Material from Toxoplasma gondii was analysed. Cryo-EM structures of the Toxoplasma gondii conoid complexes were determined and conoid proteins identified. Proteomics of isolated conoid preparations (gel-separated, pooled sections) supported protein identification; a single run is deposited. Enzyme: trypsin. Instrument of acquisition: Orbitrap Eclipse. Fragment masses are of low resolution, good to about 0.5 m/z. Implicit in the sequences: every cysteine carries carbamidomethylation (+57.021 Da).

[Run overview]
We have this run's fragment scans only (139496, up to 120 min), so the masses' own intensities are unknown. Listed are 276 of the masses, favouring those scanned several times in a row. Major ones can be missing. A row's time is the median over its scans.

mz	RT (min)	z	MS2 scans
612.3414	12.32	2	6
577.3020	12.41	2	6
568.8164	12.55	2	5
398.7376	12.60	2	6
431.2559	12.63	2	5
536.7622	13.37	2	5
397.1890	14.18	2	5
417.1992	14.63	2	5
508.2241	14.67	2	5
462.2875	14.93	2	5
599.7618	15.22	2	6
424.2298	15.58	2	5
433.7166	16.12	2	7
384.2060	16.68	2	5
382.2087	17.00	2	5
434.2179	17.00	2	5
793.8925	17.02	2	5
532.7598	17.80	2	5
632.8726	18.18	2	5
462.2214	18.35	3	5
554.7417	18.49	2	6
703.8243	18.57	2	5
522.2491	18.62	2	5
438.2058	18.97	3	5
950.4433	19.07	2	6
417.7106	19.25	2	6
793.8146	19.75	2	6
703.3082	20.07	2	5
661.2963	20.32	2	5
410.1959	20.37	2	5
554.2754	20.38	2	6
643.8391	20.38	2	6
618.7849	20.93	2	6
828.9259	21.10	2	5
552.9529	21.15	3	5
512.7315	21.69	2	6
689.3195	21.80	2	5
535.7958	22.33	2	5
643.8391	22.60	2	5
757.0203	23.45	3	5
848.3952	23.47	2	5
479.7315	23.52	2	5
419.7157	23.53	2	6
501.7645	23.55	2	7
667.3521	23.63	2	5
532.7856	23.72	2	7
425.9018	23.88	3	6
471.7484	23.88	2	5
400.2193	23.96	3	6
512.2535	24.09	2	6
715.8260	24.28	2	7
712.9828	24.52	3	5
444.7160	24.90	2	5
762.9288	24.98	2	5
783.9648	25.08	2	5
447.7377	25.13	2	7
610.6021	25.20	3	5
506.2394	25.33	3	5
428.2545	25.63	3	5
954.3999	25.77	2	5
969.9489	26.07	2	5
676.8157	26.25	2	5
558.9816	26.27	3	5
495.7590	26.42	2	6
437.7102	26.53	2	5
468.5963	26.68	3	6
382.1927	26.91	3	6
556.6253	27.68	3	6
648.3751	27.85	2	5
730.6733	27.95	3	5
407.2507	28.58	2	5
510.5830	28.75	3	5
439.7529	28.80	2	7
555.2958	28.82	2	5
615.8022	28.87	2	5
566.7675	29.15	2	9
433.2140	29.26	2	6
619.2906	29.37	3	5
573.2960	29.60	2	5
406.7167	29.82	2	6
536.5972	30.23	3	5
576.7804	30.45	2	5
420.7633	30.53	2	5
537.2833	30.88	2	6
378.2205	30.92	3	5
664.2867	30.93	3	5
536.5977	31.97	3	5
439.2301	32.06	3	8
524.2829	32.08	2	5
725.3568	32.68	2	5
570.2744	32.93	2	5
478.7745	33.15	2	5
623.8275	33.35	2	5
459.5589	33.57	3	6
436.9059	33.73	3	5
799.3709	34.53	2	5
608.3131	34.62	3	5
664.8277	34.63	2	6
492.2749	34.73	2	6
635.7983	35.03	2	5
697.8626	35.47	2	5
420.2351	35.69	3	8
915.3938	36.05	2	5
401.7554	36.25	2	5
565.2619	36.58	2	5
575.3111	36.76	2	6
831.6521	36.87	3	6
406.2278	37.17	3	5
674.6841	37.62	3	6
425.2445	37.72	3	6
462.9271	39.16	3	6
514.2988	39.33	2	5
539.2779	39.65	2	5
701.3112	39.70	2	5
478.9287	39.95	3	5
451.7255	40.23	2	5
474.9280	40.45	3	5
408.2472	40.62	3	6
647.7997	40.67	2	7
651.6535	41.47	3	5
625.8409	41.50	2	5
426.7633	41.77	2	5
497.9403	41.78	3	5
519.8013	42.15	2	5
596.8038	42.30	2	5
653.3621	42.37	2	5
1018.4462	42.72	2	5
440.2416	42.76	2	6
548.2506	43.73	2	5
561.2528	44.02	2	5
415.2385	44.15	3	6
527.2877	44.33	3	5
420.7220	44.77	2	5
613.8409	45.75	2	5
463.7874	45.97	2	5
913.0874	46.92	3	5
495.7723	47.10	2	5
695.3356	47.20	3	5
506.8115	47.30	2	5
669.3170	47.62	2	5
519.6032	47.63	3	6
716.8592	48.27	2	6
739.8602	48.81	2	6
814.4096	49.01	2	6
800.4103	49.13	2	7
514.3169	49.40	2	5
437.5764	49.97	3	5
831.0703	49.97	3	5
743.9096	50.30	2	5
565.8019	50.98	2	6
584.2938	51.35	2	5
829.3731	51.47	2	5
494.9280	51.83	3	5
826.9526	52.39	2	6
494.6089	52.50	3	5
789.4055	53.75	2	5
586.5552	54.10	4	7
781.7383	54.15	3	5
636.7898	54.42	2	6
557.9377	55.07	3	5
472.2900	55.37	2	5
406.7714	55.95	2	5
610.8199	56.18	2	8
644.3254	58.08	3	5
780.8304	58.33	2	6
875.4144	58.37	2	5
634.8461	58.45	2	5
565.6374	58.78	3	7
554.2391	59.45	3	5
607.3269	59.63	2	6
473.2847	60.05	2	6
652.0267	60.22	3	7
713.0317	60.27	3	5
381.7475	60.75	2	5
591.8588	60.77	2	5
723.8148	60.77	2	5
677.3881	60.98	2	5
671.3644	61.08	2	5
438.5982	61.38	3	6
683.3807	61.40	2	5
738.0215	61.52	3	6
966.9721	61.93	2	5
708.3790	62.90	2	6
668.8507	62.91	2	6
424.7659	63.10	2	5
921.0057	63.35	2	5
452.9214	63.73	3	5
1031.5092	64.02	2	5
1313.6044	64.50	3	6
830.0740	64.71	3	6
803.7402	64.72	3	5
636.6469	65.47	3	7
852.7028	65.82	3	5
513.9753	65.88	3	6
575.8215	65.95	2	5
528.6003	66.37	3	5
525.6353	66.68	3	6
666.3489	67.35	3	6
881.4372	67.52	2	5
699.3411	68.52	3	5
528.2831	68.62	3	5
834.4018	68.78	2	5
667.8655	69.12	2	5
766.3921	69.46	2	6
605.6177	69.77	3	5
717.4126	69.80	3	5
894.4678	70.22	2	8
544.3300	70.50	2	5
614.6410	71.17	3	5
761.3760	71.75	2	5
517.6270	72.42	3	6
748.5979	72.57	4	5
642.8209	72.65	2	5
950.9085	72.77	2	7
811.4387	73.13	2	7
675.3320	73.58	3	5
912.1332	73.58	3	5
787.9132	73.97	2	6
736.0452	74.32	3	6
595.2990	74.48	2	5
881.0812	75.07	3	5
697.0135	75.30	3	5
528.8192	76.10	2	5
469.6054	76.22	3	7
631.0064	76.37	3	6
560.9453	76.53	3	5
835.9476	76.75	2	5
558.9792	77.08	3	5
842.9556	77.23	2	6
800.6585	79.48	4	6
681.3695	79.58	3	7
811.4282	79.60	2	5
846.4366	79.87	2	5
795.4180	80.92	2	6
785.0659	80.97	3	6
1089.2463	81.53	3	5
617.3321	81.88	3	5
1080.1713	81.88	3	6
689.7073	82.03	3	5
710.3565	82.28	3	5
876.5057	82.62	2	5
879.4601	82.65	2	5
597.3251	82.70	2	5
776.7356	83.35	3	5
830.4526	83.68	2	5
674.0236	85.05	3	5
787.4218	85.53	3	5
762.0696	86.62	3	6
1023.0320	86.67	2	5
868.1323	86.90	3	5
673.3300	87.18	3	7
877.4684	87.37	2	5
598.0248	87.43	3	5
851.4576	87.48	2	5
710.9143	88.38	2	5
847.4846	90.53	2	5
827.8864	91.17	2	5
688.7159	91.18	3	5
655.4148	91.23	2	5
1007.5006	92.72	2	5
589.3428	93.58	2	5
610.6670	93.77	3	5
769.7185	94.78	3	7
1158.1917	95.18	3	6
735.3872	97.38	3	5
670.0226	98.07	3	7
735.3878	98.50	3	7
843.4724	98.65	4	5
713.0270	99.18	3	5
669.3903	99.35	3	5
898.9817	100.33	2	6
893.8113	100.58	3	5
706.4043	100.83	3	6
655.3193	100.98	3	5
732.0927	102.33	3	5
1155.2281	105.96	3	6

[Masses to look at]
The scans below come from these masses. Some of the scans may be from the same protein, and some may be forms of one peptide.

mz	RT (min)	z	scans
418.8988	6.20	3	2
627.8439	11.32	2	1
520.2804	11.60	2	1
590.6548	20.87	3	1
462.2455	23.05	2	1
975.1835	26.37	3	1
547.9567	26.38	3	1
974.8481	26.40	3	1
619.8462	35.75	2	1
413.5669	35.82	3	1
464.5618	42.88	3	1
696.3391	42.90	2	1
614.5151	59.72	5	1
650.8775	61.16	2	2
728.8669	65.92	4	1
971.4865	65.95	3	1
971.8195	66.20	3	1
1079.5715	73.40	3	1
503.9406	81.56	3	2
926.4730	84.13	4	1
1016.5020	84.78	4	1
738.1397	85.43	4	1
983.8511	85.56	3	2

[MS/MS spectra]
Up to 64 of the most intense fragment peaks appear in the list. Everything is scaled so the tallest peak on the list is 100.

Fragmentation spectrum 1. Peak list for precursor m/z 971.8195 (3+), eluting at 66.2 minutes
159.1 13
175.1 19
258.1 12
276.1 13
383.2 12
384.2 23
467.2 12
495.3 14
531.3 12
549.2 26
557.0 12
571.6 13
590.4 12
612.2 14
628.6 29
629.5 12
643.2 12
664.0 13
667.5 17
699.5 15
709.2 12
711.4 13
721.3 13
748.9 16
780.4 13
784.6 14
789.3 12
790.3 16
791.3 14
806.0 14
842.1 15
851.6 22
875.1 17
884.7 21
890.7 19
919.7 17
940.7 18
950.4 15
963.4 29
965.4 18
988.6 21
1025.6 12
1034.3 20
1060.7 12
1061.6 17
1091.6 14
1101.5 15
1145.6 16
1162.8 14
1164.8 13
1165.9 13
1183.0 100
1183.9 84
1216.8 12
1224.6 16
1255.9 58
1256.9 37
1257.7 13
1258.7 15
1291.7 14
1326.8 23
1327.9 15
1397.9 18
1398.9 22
Match: DASQM(+15.99)PEAQTAGAAAVAAPGLHALQGVAHR with an M+1 precursor - 95%
Fragment matches:
159.1  a2
175.1  y1
383.2  y3
384.2  b4-H2O
531.3  b5-H2O
549.2  b5
628.6  y12++
664.0  y13++
667.5  y6
699.5  y14++
748.9  y15++
780.4  y7
784.6  y16++
851.6  y8
919.7  y20++
988.6  y9
1034.3  y22++
1101.5  y10
1183.0  y25++
1255.9  y12
1256.9  y12 iso1
1326.8  y13
1327.9  y13 iso1
1397.9  y14

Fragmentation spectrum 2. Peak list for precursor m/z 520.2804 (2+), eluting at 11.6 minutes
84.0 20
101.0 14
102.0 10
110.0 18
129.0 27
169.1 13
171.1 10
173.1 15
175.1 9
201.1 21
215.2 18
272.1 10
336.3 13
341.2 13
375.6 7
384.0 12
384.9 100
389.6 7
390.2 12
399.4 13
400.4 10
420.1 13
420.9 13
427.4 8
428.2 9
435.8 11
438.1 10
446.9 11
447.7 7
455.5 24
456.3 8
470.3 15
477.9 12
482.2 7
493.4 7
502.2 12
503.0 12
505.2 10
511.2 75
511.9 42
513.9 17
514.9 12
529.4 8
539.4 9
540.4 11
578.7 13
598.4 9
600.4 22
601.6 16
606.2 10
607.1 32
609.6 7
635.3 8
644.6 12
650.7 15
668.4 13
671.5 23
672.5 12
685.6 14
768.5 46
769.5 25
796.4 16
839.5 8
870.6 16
Match: EAAPAAEKPR - 99%
Fragment matches:
173.1  a2
175.1  y1
201.1  b2
272.1  b3 or y2
336.3  y6++
341.2  a4
384.9  y7++ or b8++
493.4  b6-H2O
529.4  y4
600.4  y5
671.5  y6
672.5  y6 iso1
768.5  y7
769.5  y7 iso1
839.5  y8

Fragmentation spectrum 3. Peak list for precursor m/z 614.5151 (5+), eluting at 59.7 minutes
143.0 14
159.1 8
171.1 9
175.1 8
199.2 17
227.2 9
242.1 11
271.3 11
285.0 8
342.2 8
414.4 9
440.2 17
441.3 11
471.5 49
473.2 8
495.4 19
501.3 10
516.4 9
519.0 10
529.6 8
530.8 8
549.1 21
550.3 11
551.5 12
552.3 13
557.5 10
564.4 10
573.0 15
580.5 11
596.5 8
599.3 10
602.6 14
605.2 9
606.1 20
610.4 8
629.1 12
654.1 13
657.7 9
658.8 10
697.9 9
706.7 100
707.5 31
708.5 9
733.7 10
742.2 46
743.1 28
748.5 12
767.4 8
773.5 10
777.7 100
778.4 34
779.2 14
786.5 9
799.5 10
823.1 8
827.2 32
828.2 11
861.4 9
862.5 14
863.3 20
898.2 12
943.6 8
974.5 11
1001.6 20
Match: DASQM(+15.99)PEAQTAGAAAVAAPGLHALQGVAHRR - 90%
Fragment matches:
159.1  a2
175.1  y1
549.1  b5
573.0  y10++
599.3  y18+++
706.7  y13++
742.2  y14++ or y23+++
777.7  y15++
827.2  y16++
862.5  y17++
898.2  y18++
974.5  b9

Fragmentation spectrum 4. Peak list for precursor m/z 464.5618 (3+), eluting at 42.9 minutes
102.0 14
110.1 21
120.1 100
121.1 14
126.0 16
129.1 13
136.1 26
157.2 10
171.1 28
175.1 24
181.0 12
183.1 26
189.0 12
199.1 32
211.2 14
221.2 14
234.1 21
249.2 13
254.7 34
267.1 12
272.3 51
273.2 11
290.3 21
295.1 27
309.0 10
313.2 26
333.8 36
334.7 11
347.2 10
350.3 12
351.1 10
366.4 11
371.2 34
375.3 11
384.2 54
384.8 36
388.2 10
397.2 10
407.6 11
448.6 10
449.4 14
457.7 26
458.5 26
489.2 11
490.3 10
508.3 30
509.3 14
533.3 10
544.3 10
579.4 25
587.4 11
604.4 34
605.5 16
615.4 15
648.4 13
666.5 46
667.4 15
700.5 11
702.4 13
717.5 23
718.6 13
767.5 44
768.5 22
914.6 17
Match: ESNFFTSAHVPR - 99%
Fragment matches:
102.0  a1
110.1  imm. H
120.1  imm. F
175.1  y1
189.0  a2
199.1  b2-H2O
254.7  y4++
272.3  y2
290.3  y5++
313.2  b3-H2O or b5++
333.8  y6++
371.2  y3
384.2  y7++
457.7  y8++
508.3  y4
579.4  y5
666.5  y6
667.4  y6 iso1
767.5  y7
768.5  y7 iso1
914.6  y8

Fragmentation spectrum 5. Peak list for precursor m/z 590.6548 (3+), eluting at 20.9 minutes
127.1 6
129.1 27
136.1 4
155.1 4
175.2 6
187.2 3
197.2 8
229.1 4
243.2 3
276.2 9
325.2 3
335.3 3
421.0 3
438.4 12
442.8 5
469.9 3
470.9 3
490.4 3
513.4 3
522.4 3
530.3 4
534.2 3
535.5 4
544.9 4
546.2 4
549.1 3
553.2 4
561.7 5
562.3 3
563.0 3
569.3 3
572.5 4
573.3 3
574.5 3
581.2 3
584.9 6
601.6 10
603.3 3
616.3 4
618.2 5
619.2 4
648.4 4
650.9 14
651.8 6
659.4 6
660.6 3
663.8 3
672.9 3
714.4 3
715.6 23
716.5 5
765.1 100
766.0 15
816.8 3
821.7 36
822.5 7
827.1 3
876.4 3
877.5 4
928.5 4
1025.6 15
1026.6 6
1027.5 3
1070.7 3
Match: KIVEVNPDTNRVETR - 99%
Fragment matches:
175.2  y1
276.2  y2
438.4  y7++
569.3  b5
601.6  y10++
650.9  y11++
715.6  y12++
765.1  y13++
821.7  y14++

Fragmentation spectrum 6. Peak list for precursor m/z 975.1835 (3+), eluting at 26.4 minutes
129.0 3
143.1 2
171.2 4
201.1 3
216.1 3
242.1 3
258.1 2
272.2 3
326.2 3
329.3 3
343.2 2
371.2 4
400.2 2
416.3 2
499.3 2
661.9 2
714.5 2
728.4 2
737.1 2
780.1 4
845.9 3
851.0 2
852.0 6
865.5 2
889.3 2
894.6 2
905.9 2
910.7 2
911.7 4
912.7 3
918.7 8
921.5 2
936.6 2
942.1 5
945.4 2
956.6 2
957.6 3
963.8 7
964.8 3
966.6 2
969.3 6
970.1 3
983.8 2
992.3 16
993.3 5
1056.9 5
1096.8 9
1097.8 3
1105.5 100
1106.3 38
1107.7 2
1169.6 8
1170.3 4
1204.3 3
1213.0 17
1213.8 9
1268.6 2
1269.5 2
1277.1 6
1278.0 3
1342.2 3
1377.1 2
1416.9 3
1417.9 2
Match: VAAEQSKPEGPQGARPGGVAVAHAVASQPR with an M+1 precursor - 95%
Fragment matches:
143.1  a2
171.2  b2
242.1  b3
272.2  y2
329.3  y6++
371.2  b4
400.2  y3
499.3  b5
714.5  b7
728.4  y7
865.5  y8
936.6  y9
992.3  y21++
1096.8  y23-NH3++
1105.5  y23++
1169.6  y24++
1213.0  y25++
1416.9  y15
1417.9  y15 iso1

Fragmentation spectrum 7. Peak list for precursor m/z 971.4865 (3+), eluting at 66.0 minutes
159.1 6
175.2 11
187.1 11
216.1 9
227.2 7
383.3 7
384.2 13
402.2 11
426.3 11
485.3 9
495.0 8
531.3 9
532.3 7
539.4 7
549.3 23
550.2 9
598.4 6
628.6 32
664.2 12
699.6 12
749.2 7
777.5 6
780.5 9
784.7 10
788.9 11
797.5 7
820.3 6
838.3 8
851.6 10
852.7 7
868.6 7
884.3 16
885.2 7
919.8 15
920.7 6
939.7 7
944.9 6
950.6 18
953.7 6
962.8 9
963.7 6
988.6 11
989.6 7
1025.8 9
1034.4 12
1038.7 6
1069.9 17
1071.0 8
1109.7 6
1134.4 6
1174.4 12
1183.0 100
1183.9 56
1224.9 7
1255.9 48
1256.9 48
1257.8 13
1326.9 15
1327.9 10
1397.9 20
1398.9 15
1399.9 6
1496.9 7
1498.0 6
Relative to scan 3, this peptide measures about 156.10 Da lighter. The peaks in common include scan 3's b5 and y1. Shifted by that mass, divided by the ion's charge: scan 3's y10++ to 495.0 (y9++ here), y13++ to 628.6 (y12++ here), y15++ to 699.6 (y14++ here), y16++ to 749.2 (y15++ here), y17++ to 784.7 (y16++ here).
Match: DASQM(+15.99)PEAQTAGAAAVAAPGLHALQGVAHR - 99%
Fragment matches:
159.1  a2
175.2  y1
187.1  b2
383.3  y3
384.2  b4-H2O
402.2  b4
426.3  y8++
495.0  y9++
531.3  b5-H2O
539.4  y5
549.3  b5
550.2  b5 iso1
628.6  y12++
664.2  y13++
699.6  y14++
749.2  y15++
780.5  y7
784.7  y16++
788.9  y25+++
851.6  y8
852.7  y8 iso1
884.3  y19++
919.8  y20++
988.6  y9
989.6  y9 iso1
1034.4  y22++
1069.9  y23++
1134.4  y24++
1183.0  y25++
1255.9  y12
1256.9  y12 iso1
1326.9  y13
1327.9  y13 iso1
1397.9  y14
1398.9  y14 iso1
1496.9  y15
1498.0  y15 iso1

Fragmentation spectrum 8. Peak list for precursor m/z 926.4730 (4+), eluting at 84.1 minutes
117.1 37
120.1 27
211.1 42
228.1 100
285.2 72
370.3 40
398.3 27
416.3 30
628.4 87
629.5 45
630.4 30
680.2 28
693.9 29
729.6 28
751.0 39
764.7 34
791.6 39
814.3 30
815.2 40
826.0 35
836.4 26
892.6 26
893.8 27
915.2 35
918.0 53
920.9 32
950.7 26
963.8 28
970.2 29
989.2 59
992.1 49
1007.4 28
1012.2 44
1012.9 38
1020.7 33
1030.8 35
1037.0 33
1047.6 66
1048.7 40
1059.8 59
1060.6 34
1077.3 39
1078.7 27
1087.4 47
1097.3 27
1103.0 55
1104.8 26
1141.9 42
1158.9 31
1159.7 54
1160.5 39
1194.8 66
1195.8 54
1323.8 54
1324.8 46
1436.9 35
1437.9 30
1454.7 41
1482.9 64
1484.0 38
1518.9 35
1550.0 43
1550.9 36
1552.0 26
Match: VQGLEAAAGPETGHIVGGGESHVLLEFGQAYPDGVLK - 90%
Fragment matches:
120.1  imm. F
228.1  b2
285.2  b3
398.3  b4
416.3  y4
628.4  y6
629.5  y6 iso1
791.6  y7
893.8  y16++
950.7  b21-H2O++
1047.6  y10
1048.7  y10 iso1
1059.8  y32+++
1087.4  y21++
1103.0  y33+++
1159.7  y35+++
1194.8  y11
1195.8  y11 iso1
1323.8  y12
1324.8  y12 iso1
1436.9  y13
1437.9  y13 iso1
1550.0  y14
1550.9  y14 iso1

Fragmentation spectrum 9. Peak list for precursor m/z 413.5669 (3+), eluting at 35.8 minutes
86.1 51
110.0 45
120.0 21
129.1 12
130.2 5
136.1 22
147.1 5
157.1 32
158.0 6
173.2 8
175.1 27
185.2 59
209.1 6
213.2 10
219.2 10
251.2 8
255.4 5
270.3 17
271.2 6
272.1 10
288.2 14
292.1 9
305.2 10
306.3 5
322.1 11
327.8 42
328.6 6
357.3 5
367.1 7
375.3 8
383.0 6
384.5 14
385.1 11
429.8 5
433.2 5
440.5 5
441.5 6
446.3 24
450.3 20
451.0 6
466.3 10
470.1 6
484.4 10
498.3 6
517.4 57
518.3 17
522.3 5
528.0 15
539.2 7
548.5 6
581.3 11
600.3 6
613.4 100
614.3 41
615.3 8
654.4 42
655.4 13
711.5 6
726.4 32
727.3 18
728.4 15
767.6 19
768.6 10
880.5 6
Match: SPSSLIHAASLR - 99%
Fragment matches:
86.1  imm. L/I
110.0  imm. H
157.1  a2
175.1  y1
185.2  b2
219.2  y6+++
270.3  y2-H2O
272.1  b3
288.2  y2
327.8  y6++
357.3  y3-H2O
384.5  y7++
446.3  y4
484.4  y9++
517.4  y5
518.3  y5 iso1
528.0  y10++
654.4  y6
655.4  y6 iso1
767.6  y7
768.6  y7 iso1
880.5  y8

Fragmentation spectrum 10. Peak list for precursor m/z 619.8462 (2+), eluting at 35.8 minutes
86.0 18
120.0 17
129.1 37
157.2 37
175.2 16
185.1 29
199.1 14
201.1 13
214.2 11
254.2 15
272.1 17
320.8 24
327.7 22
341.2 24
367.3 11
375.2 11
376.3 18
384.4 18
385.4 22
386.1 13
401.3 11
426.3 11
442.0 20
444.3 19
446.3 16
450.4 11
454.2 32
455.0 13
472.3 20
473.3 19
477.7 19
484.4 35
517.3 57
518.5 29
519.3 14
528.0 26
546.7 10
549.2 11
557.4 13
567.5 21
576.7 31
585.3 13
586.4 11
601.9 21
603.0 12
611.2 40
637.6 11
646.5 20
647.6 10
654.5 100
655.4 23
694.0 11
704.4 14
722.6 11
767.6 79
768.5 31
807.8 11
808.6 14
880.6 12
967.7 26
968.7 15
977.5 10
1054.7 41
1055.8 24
The same neutral mass as scan 9, in a different charge state and at about the same time. Shared peaks include that scan's y5, y6, y6++, y7, y7++, y8, y9++ and y10++.
Match: SPSSLIHAASLR - 99%
Fragment matches:
157.2  a2
175.2  y1
185.1  b2
254.2  b3-H2O
272.1  b3
327.7  y6++
341.2  b4-H2O
375.2  y3
384.4  y7++
444.3  a5
446.3  y4
454.2  b5-H2O
472.3  b5
484.4  y9++
517.3  y5
528.0  y10++
557.4  a6
576.7  y11++
585.3  b6
611.2  prec-H2O++
654.5  y6
655.4  y6 iso1
704.4  b7-H2O
722.6  b7
767.6  y7
768.5  y7 iso1
880.6  y8
967.7  y9
968.7  y9 iso1
1054.7  y10
1055.8  y10 iso1

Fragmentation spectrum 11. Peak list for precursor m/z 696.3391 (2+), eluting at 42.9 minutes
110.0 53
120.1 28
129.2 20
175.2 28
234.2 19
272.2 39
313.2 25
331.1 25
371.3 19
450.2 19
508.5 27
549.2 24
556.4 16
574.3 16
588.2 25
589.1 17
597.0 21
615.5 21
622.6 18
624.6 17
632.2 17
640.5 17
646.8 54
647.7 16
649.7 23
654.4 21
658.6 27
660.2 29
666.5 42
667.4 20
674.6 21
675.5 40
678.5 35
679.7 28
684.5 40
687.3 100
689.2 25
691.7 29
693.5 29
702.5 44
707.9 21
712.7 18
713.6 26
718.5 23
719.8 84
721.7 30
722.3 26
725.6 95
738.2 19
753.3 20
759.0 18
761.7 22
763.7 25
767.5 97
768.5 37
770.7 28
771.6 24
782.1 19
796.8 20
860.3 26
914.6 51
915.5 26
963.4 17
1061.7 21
Same neutral mass as scan 4, at another charge and at about the same time. The peaks in common include that scan's y1, y2, y3, y4, y6, y7 and y8.
Match: ESNFFTSAHVPR - 99%
Fragment matches:
110.0  imm. H
120.1  imm. F
175.2  y1
272.2  y2
313.2  b3-H2O
331.1  b3
371.3  y3
450.2  a4
508.5  y4
666.5  y6
667.4  y6 iso1
687.3  prec-H2O++
767.5  y7
768.5  y7 iso1
914.6  y8
915.5  y8 iso1
1061.7  y9

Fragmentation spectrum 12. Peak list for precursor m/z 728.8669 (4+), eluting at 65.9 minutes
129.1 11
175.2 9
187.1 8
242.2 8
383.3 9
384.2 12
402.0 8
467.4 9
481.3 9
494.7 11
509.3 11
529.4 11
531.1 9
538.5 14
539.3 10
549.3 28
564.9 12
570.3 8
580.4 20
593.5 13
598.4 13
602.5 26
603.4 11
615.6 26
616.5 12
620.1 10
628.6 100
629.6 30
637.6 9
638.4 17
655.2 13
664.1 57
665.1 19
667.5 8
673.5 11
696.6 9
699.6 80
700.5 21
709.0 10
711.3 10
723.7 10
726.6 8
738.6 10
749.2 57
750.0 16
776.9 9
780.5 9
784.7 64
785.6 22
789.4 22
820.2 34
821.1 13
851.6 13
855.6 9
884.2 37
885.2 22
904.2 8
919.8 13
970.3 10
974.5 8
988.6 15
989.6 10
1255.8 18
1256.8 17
The same neutral mass as scan 7, at another charge and at about the same time. The peaks in common include scan 7's y12, y12++, y13++, y14++, y15++, y16++, y19++ and y20++.
Match: DASQM(+15.99)PEAQTAGAAAVAAPGLHALQGVAHR - 99%
Fragment matches:
175.2  y1
187.1  b2
383.3  y3
384.2  b4-H2O
402.0  b4
549.3  b5
628.6  y12++
664.1  y13++
667.5  y6
699.6  y14++
709.0  b15++
749.2  y15++
780.5  y7
784.7  y16++
820.2  y17++
851.6  y8
855.6  y18++
884.2  y19++
919.8  y20++
970.3  y21++
974.5  b9
988.6  y9
989.6  y9 iso1
1255.8  y12
1256.8  y12 iso1

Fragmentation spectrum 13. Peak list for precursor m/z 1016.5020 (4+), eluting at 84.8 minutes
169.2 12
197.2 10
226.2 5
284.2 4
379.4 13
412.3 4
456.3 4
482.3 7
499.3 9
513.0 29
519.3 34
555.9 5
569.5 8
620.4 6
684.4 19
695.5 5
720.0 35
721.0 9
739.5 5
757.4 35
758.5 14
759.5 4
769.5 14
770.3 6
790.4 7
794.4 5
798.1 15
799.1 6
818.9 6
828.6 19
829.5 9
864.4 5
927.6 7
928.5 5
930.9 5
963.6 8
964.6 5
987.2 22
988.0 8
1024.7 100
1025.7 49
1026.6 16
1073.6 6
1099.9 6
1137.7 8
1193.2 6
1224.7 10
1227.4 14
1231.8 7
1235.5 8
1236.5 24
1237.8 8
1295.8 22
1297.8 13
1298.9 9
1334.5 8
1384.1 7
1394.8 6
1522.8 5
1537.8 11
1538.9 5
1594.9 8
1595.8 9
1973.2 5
Match: VHCHDSAGVFEQAVGPPALPQADSPVVCLPVAPEEVQR - 99%
Fragment matches:
379.4  y6++ or b3-H2O
482.3  b9++
513.0  y9++
555.9  b10++
569.5  y10++
620.4  b11++
684.4  b12++
720.0  b13++
757.4  y6
758.5  y6 iso1
769.5  b14++
790.4  b7-NH3
798.1  b15++
828.6  y7
829.5  y7 iso1
864.4  b8
927.6  y8
963.6  b9
964.6  b9 iso1
987.2  b19++
1024.7  y9
1025.7  y9 iso1
1099.9  b21++
1137.7  y10
1227.4  b24-H2O++
1235.5  y23++
1236.5  b24++
1297.8  y11
1298.9  y11 iso1
1334.5  b26++
1537.8  b14
1538.9  b14 iso1
1594.9  b15
1595.8  b15 iso1
1973.2  b19

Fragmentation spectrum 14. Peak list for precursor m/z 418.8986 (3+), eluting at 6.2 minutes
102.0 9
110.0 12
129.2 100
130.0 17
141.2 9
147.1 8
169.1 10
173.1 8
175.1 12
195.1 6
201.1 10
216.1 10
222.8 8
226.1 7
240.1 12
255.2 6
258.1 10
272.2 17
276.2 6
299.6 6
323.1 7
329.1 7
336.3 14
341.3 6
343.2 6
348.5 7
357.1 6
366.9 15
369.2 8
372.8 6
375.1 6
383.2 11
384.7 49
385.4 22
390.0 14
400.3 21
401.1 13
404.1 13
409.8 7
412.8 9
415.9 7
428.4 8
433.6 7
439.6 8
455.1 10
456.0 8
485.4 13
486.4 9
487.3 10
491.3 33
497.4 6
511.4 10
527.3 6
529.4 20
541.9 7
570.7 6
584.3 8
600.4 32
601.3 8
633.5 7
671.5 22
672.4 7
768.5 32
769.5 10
Compared with scan 2, this peptide measures about 215.13 Da heavier. Recurring here: that scan's y1, y4, y5, y6, y6++ and y7.
Match: SKEAAPAAEKPR - 99%
Fragment matches:
173.1  b3++
175.1  y1
216.1  b2
255.2  y2-NH3
272.2  y2
336.3  y6++
384.7  y7++
400.3  y3
428.4  b9++
487.3  b5
511.4  y4-H2O or y10-H2O++
529.4  y4
584.3  b6
600.4  y5
601.3  y5 iso1
671.5  y6
672.4  y6 iso1
768.5  y7
769.5  y7 iso1

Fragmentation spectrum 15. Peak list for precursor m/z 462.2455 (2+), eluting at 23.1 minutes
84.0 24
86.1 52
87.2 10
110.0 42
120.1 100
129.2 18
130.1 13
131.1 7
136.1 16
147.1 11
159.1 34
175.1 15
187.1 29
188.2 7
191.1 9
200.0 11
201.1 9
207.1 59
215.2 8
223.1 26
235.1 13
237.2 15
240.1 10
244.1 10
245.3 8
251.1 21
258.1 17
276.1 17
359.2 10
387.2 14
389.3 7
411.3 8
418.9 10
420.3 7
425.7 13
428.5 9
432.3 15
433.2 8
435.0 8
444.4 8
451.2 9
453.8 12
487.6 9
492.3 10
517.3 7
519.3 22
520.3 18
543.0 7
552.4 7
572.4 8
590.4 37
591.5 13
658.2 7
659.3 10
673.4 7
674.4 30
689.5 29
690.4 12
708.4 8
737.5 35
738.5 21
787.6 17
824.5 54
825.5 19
Match: VSFASGVEK - 99%
Fragment matches:
120.1  imm. F
129.2  y1-H2O
147.1  y1
159.1  a2
187.1  b2
276.1  y2
387.2  b4-H2O
432.3  y4
492.3  b5
519.3  y5
572.4  y6-H2O
590.4  y6
591.5  y6 iso1
737.5  y7
738.5  y7 iso1
824.5  y8
825.5  y8 iso1

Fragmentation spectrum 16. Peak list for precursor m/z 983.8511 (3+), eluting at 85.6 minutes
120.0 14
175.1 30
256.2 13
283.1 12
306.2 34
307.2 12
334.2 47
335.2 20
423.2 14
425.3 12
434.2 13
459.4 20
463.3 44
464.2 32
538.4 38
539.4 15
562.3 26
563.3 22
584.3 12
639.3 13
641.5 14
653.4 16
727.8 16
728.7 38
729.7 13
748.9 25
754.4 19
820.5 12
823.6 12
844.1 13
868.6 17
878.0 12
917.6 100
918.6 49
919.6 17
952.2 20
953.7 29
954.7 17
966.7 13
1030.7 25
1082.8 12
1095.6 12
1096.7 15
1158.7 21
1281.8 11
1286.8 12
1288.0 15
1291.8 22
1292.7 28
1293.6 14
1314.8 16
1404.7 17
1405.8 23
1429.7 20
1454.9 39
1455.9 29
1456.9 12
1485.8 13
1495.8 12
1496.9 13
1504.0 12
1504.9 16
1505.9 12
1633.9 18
Match: GQLAFSHLVQQANTPAGAQLPCLLTASR - 90%
Fragment matches:
120.0  imm. F
175.1  y1
434.2  y4
459.4  y8++
727.8  y14++
820.5  y7
823.6  b16-H2O++
917.6  y8
918.6  y8 iso1
953.7  b9
954.7  b9 iso1
1030.7  y9
1158.7  y10
1281.8  y24-H2O++
1286.8  y12
1454.9  y14
1455.9  y14 iso1
1495.8  b14
1496.9  b14 iso1

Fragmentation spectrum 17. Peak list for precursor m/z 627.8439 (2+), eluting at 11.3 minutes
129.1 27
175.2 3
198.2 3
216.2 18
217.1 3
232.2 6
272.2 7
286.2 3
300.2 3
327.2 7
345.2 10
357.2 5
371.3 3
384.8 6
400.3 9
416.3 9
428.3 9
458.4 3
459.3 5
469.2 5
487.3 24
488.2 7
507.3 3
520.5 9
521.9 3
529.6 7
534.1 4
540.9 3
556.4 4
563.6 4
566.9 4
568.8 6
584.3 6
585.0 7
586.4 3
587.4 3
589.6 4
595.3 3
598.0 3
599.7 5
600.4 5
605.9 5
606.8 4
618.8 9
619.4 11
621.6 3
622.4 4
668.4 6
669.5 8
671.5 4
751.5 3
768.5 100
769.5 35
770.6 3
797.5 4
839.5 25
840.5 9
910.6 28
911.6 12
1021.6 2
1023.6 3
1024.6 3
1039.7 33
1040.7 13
The same neutral mass as scan 14, at another charge, but 5 min later. The peaks in common include that scan's b9++, y1, y2, y3, y5, y6, y7 and y7++.
Match: SKEAAPAAEKPR - 99%
Fragment matches:
175.2  y1
198.2  b2-H2O
216.2  b2
272.2  y2
327.2  b3-H2O
345.2  b3
384.8  y7++
400.3  y3
416.3  b4
428.3  b9++
459.3  a5
469.2  b5-H2O
487.3  b5
488.2  b5 iso1
520.5  y10++
600.4  y5
618.8  prec-H2O++
671.5  y6
751.5  y7-NH3
768.5  y7
769.5  y7 iso1
839.5  y8
840.5  y8 iso1
910.6  y9
911.6  y9 iso1
1021.6  y10-H2O
1039.7  y10
1040.7  y10 iso1

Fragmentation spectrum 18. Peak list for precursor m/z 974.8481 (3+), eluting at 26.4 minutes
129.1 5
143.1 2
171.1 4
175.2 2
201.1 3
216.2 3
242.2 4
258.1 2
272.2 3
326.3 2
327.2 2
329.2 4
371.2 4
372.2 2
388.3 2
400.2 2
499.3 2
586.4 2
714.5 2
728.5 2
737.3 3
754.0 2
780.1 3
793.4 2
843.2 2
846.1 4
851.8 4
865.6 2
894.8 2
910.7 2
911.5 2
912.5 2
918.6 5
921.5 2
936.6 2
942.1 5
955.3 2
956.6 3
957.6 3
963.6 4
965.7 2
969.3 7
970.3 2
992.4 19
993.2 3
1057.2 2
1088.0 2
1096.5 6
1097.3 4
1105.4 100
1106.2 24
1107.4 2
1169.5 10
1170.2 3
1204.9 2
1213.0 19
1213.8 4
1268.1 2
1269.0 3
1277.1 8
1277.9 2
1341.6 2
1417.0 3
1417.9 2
Match: VAAEQSKPEGPQGARPGGVAVAHAVASQPR - 99%
Fragment matches:
143.1  a2
171.1  b2
175.2  y1
242.2  b3
272.2  y2
329.2  y6++
371.2  b4
400.2  y3
499.3  b5
586.4  b6
728.5  y7
865.6  y8
936.6  y9
963.6  y20++
992.4  y21++
1105.4  y23++
1169.5  y24++
1213.0  y25++

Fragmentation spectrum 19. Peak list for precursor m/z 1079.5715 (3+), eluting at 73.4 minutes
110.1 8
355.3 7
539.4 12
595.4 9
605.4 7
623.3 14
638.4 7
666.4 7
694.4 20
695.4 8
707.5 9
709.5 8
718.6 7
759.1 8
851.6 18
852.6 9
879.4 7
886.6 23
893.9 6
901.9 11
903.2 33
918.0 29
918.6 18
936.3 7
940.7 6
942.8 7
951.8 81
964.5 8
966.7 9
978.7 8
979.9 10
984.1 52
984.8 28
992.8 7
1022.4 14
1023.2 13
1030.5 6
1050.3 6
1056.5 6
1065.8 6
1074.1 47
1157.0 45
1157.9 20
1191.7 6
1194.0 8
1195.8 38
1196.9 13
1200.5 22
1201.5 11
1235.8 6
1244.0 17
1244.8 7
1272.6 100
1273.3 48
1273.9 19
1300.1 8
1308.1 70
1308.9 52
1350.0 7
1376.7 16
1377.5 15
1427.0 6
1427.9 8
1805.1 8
Match: ATDPTHAGSSPSAVRPPTASLGVLDAAAVPVAPR - 99%
Fragment matches:
110.1  imm. H
355.3  y7++
539.4  y5
605.4  b6-H2O
623.3  b6
638.4  y6
666.4  a7
694.4  b7
695.4  b7 iso1
709.5  y7
851.6  y9
852.6  y9 iso1
901.9  y19++ or b19++
918.0  y29+++
951.8  y30+++
966.7  y10
979.9  y20++
984.1  y31+++
1022.4  b11 or y32+++
1157.0  y24++
1194.0  b25++
1200.5  y25++
1235.8  y13
1244.0  y26++
1272.6  y27++
1300.1  b28++
1308.1  y28++
1350.0  b29++
1376.7  y29++
1427.0  y30++

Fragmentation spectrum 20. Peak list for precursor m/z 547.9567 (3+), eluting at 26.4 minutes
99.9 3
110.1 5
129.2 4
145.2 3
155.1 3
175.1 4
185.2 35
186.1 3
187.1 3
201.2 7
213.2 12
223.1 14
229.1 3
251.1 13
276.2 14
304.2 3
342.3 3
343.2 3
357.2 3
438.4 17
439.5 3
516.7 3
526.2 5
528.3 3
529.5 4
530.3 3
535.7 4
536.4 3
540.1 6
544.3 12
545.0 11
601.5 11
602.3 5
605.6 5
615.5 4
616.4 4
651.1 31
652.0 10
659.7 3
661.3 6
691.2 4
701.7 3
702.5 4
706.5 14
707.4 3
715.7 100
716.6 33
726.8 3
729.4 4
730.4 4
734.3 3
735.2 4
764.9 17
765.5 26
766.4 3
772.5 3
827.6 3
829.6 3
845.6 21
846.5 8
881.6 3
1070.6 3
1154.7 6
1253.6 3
Compared with scan 5, the neutral mass is about 128.09 Da lighter. Shared peaks include scan 5's y1, y2, y7++, y10++, y11++, y12++ and y13++.
Match: IVEVNPDTNRVETR - 99%
Fragment matches:
175.1  y1
185.2  a2
213.2  b2
276.2  y2
342.3  b3
438.4  y7++
544.3  y9++
601.5  y10++
651.1  y11++
706.5  y12-H2O++
715.7  y12++
734.3  b13++
764.9  y13++

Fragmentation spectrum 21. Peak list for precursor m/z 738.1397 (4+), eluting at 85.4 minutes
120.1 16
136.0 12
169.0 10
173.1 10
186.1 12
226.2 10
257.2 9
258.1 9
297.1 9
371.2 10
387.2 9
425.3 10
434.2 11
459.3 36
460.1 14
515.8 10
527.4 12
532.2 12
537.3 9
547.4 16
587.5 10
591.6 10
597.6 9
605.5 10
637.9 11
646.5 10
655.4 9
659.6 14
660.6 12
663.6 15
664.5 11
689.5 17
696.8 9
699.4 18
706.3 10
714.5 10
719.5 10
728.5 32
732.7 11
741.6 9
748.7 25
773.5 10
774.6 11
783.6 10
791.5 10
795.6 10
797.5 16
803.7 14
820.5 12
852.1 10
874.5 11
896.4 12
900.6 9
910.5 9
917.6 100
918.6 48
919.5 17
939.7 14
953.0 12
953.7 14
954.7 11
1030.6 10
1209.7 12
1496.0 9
The same neutral mass as scan 16, in a different charge state and at about the same time. The peaks in common include that scan's b9, b14, y4, y7, y8, y8++ and y9.
Match: GQLAFSHLVQQANTPAGAQLPCLLTASR - 90%
Fragment matches:
120.1  imm. F
186.1  b2 or b4++
371.2  b7++
434.2  y4
459.3  y8++
547.4  y5
605.5  b11++
741.6  b7
748.7  b14++
820.5  y7
852.1  b17-H2O++
896.4  b18++
917.6  y8
918.6  y8 iso1
953.7  b9
1030.6  y9
1209.7  b11
1496.0  b14

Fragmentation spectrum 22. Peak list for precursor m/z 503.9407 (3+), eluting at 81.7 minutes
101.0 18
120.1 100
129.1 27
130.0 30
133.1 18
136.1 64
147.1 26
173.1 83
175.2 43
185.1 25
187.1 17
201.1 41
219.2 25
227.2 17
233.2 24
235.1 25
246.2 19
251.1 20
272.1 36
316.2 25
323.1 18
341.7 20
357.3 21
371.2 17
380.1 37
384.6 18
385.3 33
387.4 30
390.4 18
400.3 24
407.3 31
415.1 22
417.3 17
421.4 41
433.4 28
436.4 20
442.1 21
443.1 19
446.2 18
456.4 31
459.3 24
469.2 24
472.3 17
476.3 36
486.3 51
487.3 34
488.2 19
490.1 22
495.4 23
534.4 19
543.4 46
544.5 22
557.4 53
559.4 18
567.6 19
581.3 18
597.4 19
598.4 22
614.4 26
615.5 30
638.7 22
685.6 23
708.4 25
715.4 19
Match: SLFAFGTTAASALPR - 99%
Fragment matches:
120.1  imm. F
173.1  a2
175.2  y1
201.1  b2
272.1  y2
385.3  y3
456.4  y4
543.4  y5
544.5  y5 iso1
597.4  y6-NH3
614.4  y6

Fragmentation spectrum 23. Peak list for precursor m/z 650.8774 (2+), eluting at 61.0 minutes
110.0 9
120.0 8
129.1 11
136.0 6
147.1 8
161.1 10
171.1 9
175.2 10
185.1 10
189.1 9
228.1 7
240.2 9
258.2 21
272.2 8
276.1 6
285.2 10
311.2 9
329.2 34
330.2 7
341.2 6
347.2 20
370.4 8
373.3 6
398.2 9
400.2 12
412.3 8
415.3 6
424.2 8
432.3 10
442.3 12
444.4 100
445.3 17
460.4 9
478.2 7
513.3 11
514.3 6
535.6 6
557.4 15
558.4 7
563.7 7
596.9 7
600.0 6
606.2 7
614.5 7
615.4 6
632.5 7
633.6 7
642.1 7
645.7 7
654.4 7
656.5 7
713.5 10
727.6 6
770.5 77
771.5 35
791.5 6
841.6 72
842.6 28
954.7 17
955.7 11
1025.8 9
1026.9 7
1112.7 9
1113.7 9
Match: TSSALAGGVIPSIK - 99%
Fragment matches:
129.1  y1-H2O
147.1  y1
161.1  a2
171.1  b2-H2O
189.1  b2
258.2  b3-H2O
276.1  b3
329.2  b4-H2O
347.2  b4 or y3
432.3  a5
442.3  b5-H2O
444.4  y4
445.3  y4 iso1
460.4  b5
513.3  b6-H2O
557.4  y5
642.1  prec-H2O++
656.5  y6
713.5  y7
770.5  y8
771.5  y8 iso1
841.6  y9
842.6  y9 iso1
954.7  y10
955.7  y10 iso1
1025.8  y11
1026.9  y11 iso1
1112.7  y12

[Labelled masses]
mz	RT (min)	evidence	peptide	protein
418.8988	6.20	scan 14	SKEAAPAAEKPR	Oxidoreductase, 2OG-Fe(II) oxygenase family protein (A0A7J6KCL5)
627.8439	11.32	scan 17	SKEAAPAAEKPR	Oxidoreductase, 2OG-Fe(II) oxygenase family protein (A0A7J6KCL5)
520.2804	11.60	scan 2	EAAPAAEKPR	Oxidoreductase, 2OG-Fe(II) oxygenase family protein (A0A7J6KCL5)
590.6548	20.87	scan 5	KIVEVNPDTNRVETR	Oxidoreductase, 2OG-Fe(II) oxygenase family protein (A0A7J6KCL5)
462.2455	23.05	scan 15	VSFASGVEK	Oxidoreductase, 2OG-Fe(II) oxygenase family protein (A0A7J6KCL5)
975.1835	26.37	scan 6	VAAEQSKPEGPQGARPGGVAVAHAVASQPR with an M+1 precursor	Oxidoreductase, 2OG-Fe(II) oxygenase family protein (A0A7J6KCL5)
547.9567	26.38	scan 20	IVEVNPDTNRVETR	Oxidoreductase, 2OG-Fe(II) oxygenase family protein (A0A7J6KCL5)
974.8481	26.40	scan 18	VAAEQSKPEGPQGARPGGVAVAHAVASQPR	Oxidoreductase, 2OG-Fe(II) oxygenase family protein (A0A7J6KCL5)
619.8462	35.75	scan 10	SPSSLIHAASLR	Oxidoreductase, 2OG-Fe(II) oxygenase family protein (A0A7J6KCL5)
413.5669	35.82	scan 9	SPSSLIHAASLR	Oxidoreductase, 2OG-Fe(II) oxygenase family protein (A0A7J6KCL5)
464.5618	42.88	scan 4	ESNFFTSAHVPR	Oxidoreductase, 2OG-Fe(II) oxygenase family protein (A0A7J6KCL5)
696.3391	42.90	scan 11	ESNFFTSAHVPR	Oxidoreductase, 2OG-Fe(II) oxygenase family protein (A0A7J6KCL5)
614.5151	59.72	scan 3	DASQM(+15.99)PEAQTAGAAAVAAPGLHALQGVAHRR	Oxidoreductase, 2OG-Fe(II) oxygenase family protein (A0A7J6KCL5)
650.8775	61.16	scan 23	TSSALAGGVIPSIK	Oxidoreductase, 2OG-Fe(II) oxygenase family protein (A0A7J6KCL5)
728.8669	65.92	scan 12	DASQM(+15.99)PEAQTAGAAAVAAPGLHALQGVAHR	Oxidoreductase, 2OG-Fe(II) oxygenase family protein (A0A7J6KCL5)
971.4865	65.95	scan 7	DASQM(+15.99)PEAQTAGAAAVAAPGLHALQGVAHR	Oxidoreductase, 2OG-Fe(II) oxygenase family protein (A0A7J6KCL5)
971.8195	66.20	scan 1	DASQM(+15.99)PEAQTAGAAAVAAPGLHALQGVAHR with an M+1 precursor	Oxidoreductase, 2OG-Fe(II) oxygenase family protein (A0A7J6KCL5)
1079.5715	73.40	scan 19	ATDPTHAGSSPSAVRPPTASLGVLDAAAVPVAPR	Oxidoreductase, 2OG-Fe(II) oxygenase family protein (A0A7J6KCL5)
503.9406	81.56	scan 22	SLFAFGTTAASALPR	Oxidoreductase, 2OG-Fe(II) oxygenase family protein (A0A7J6KCL5)
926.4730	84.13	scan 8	VQGLEAAAGPETGHIVGGGESHVLLEFGQAYPDGVLK	Oxidoreductase, 2OG-Fe(II) oxygenase family protein (A0A7J6KCL5)
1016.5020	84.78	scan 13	VHCHDSAGVFEQAVGPPALPQADSPVVCLPVAPEEVQR	Oxidoreductase, 2OG-Fe(II) oxygenase family protein (A0A7J6KCL5)
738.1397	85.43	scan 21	GQLAFSHLVQQANTPAGAQLPCLLTASR	Oxidoreductase, 2OG-Fe(II) oxygenase family protein (A0A7J6KCL5)
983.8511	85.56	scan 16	GQLAFSHLVQQANTPAGAQLPCLLTASR	Oxidoreductase, 2OG-Fe(II) oxygenase family protein (A0A7J6KCL5)

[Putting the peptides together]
- Scans 1, 2, 3, 4, 5, 6, 7, 8, 9, 10, 11, 12, 13, 14, 15, 16, 17, 18, 19, 20, 21, 22 and 23: 16 peptides of Oxidoreductase, 2OG-Fe(II) oxygenase family protein (TGRH88_015260, A0A7J6KCL5). These scans cover residues 12-61, 88-121, 145-185, 223-250, 309-317, 319-330, 346-376, 381-410, 418-454 and 458-472 of its 967 residues.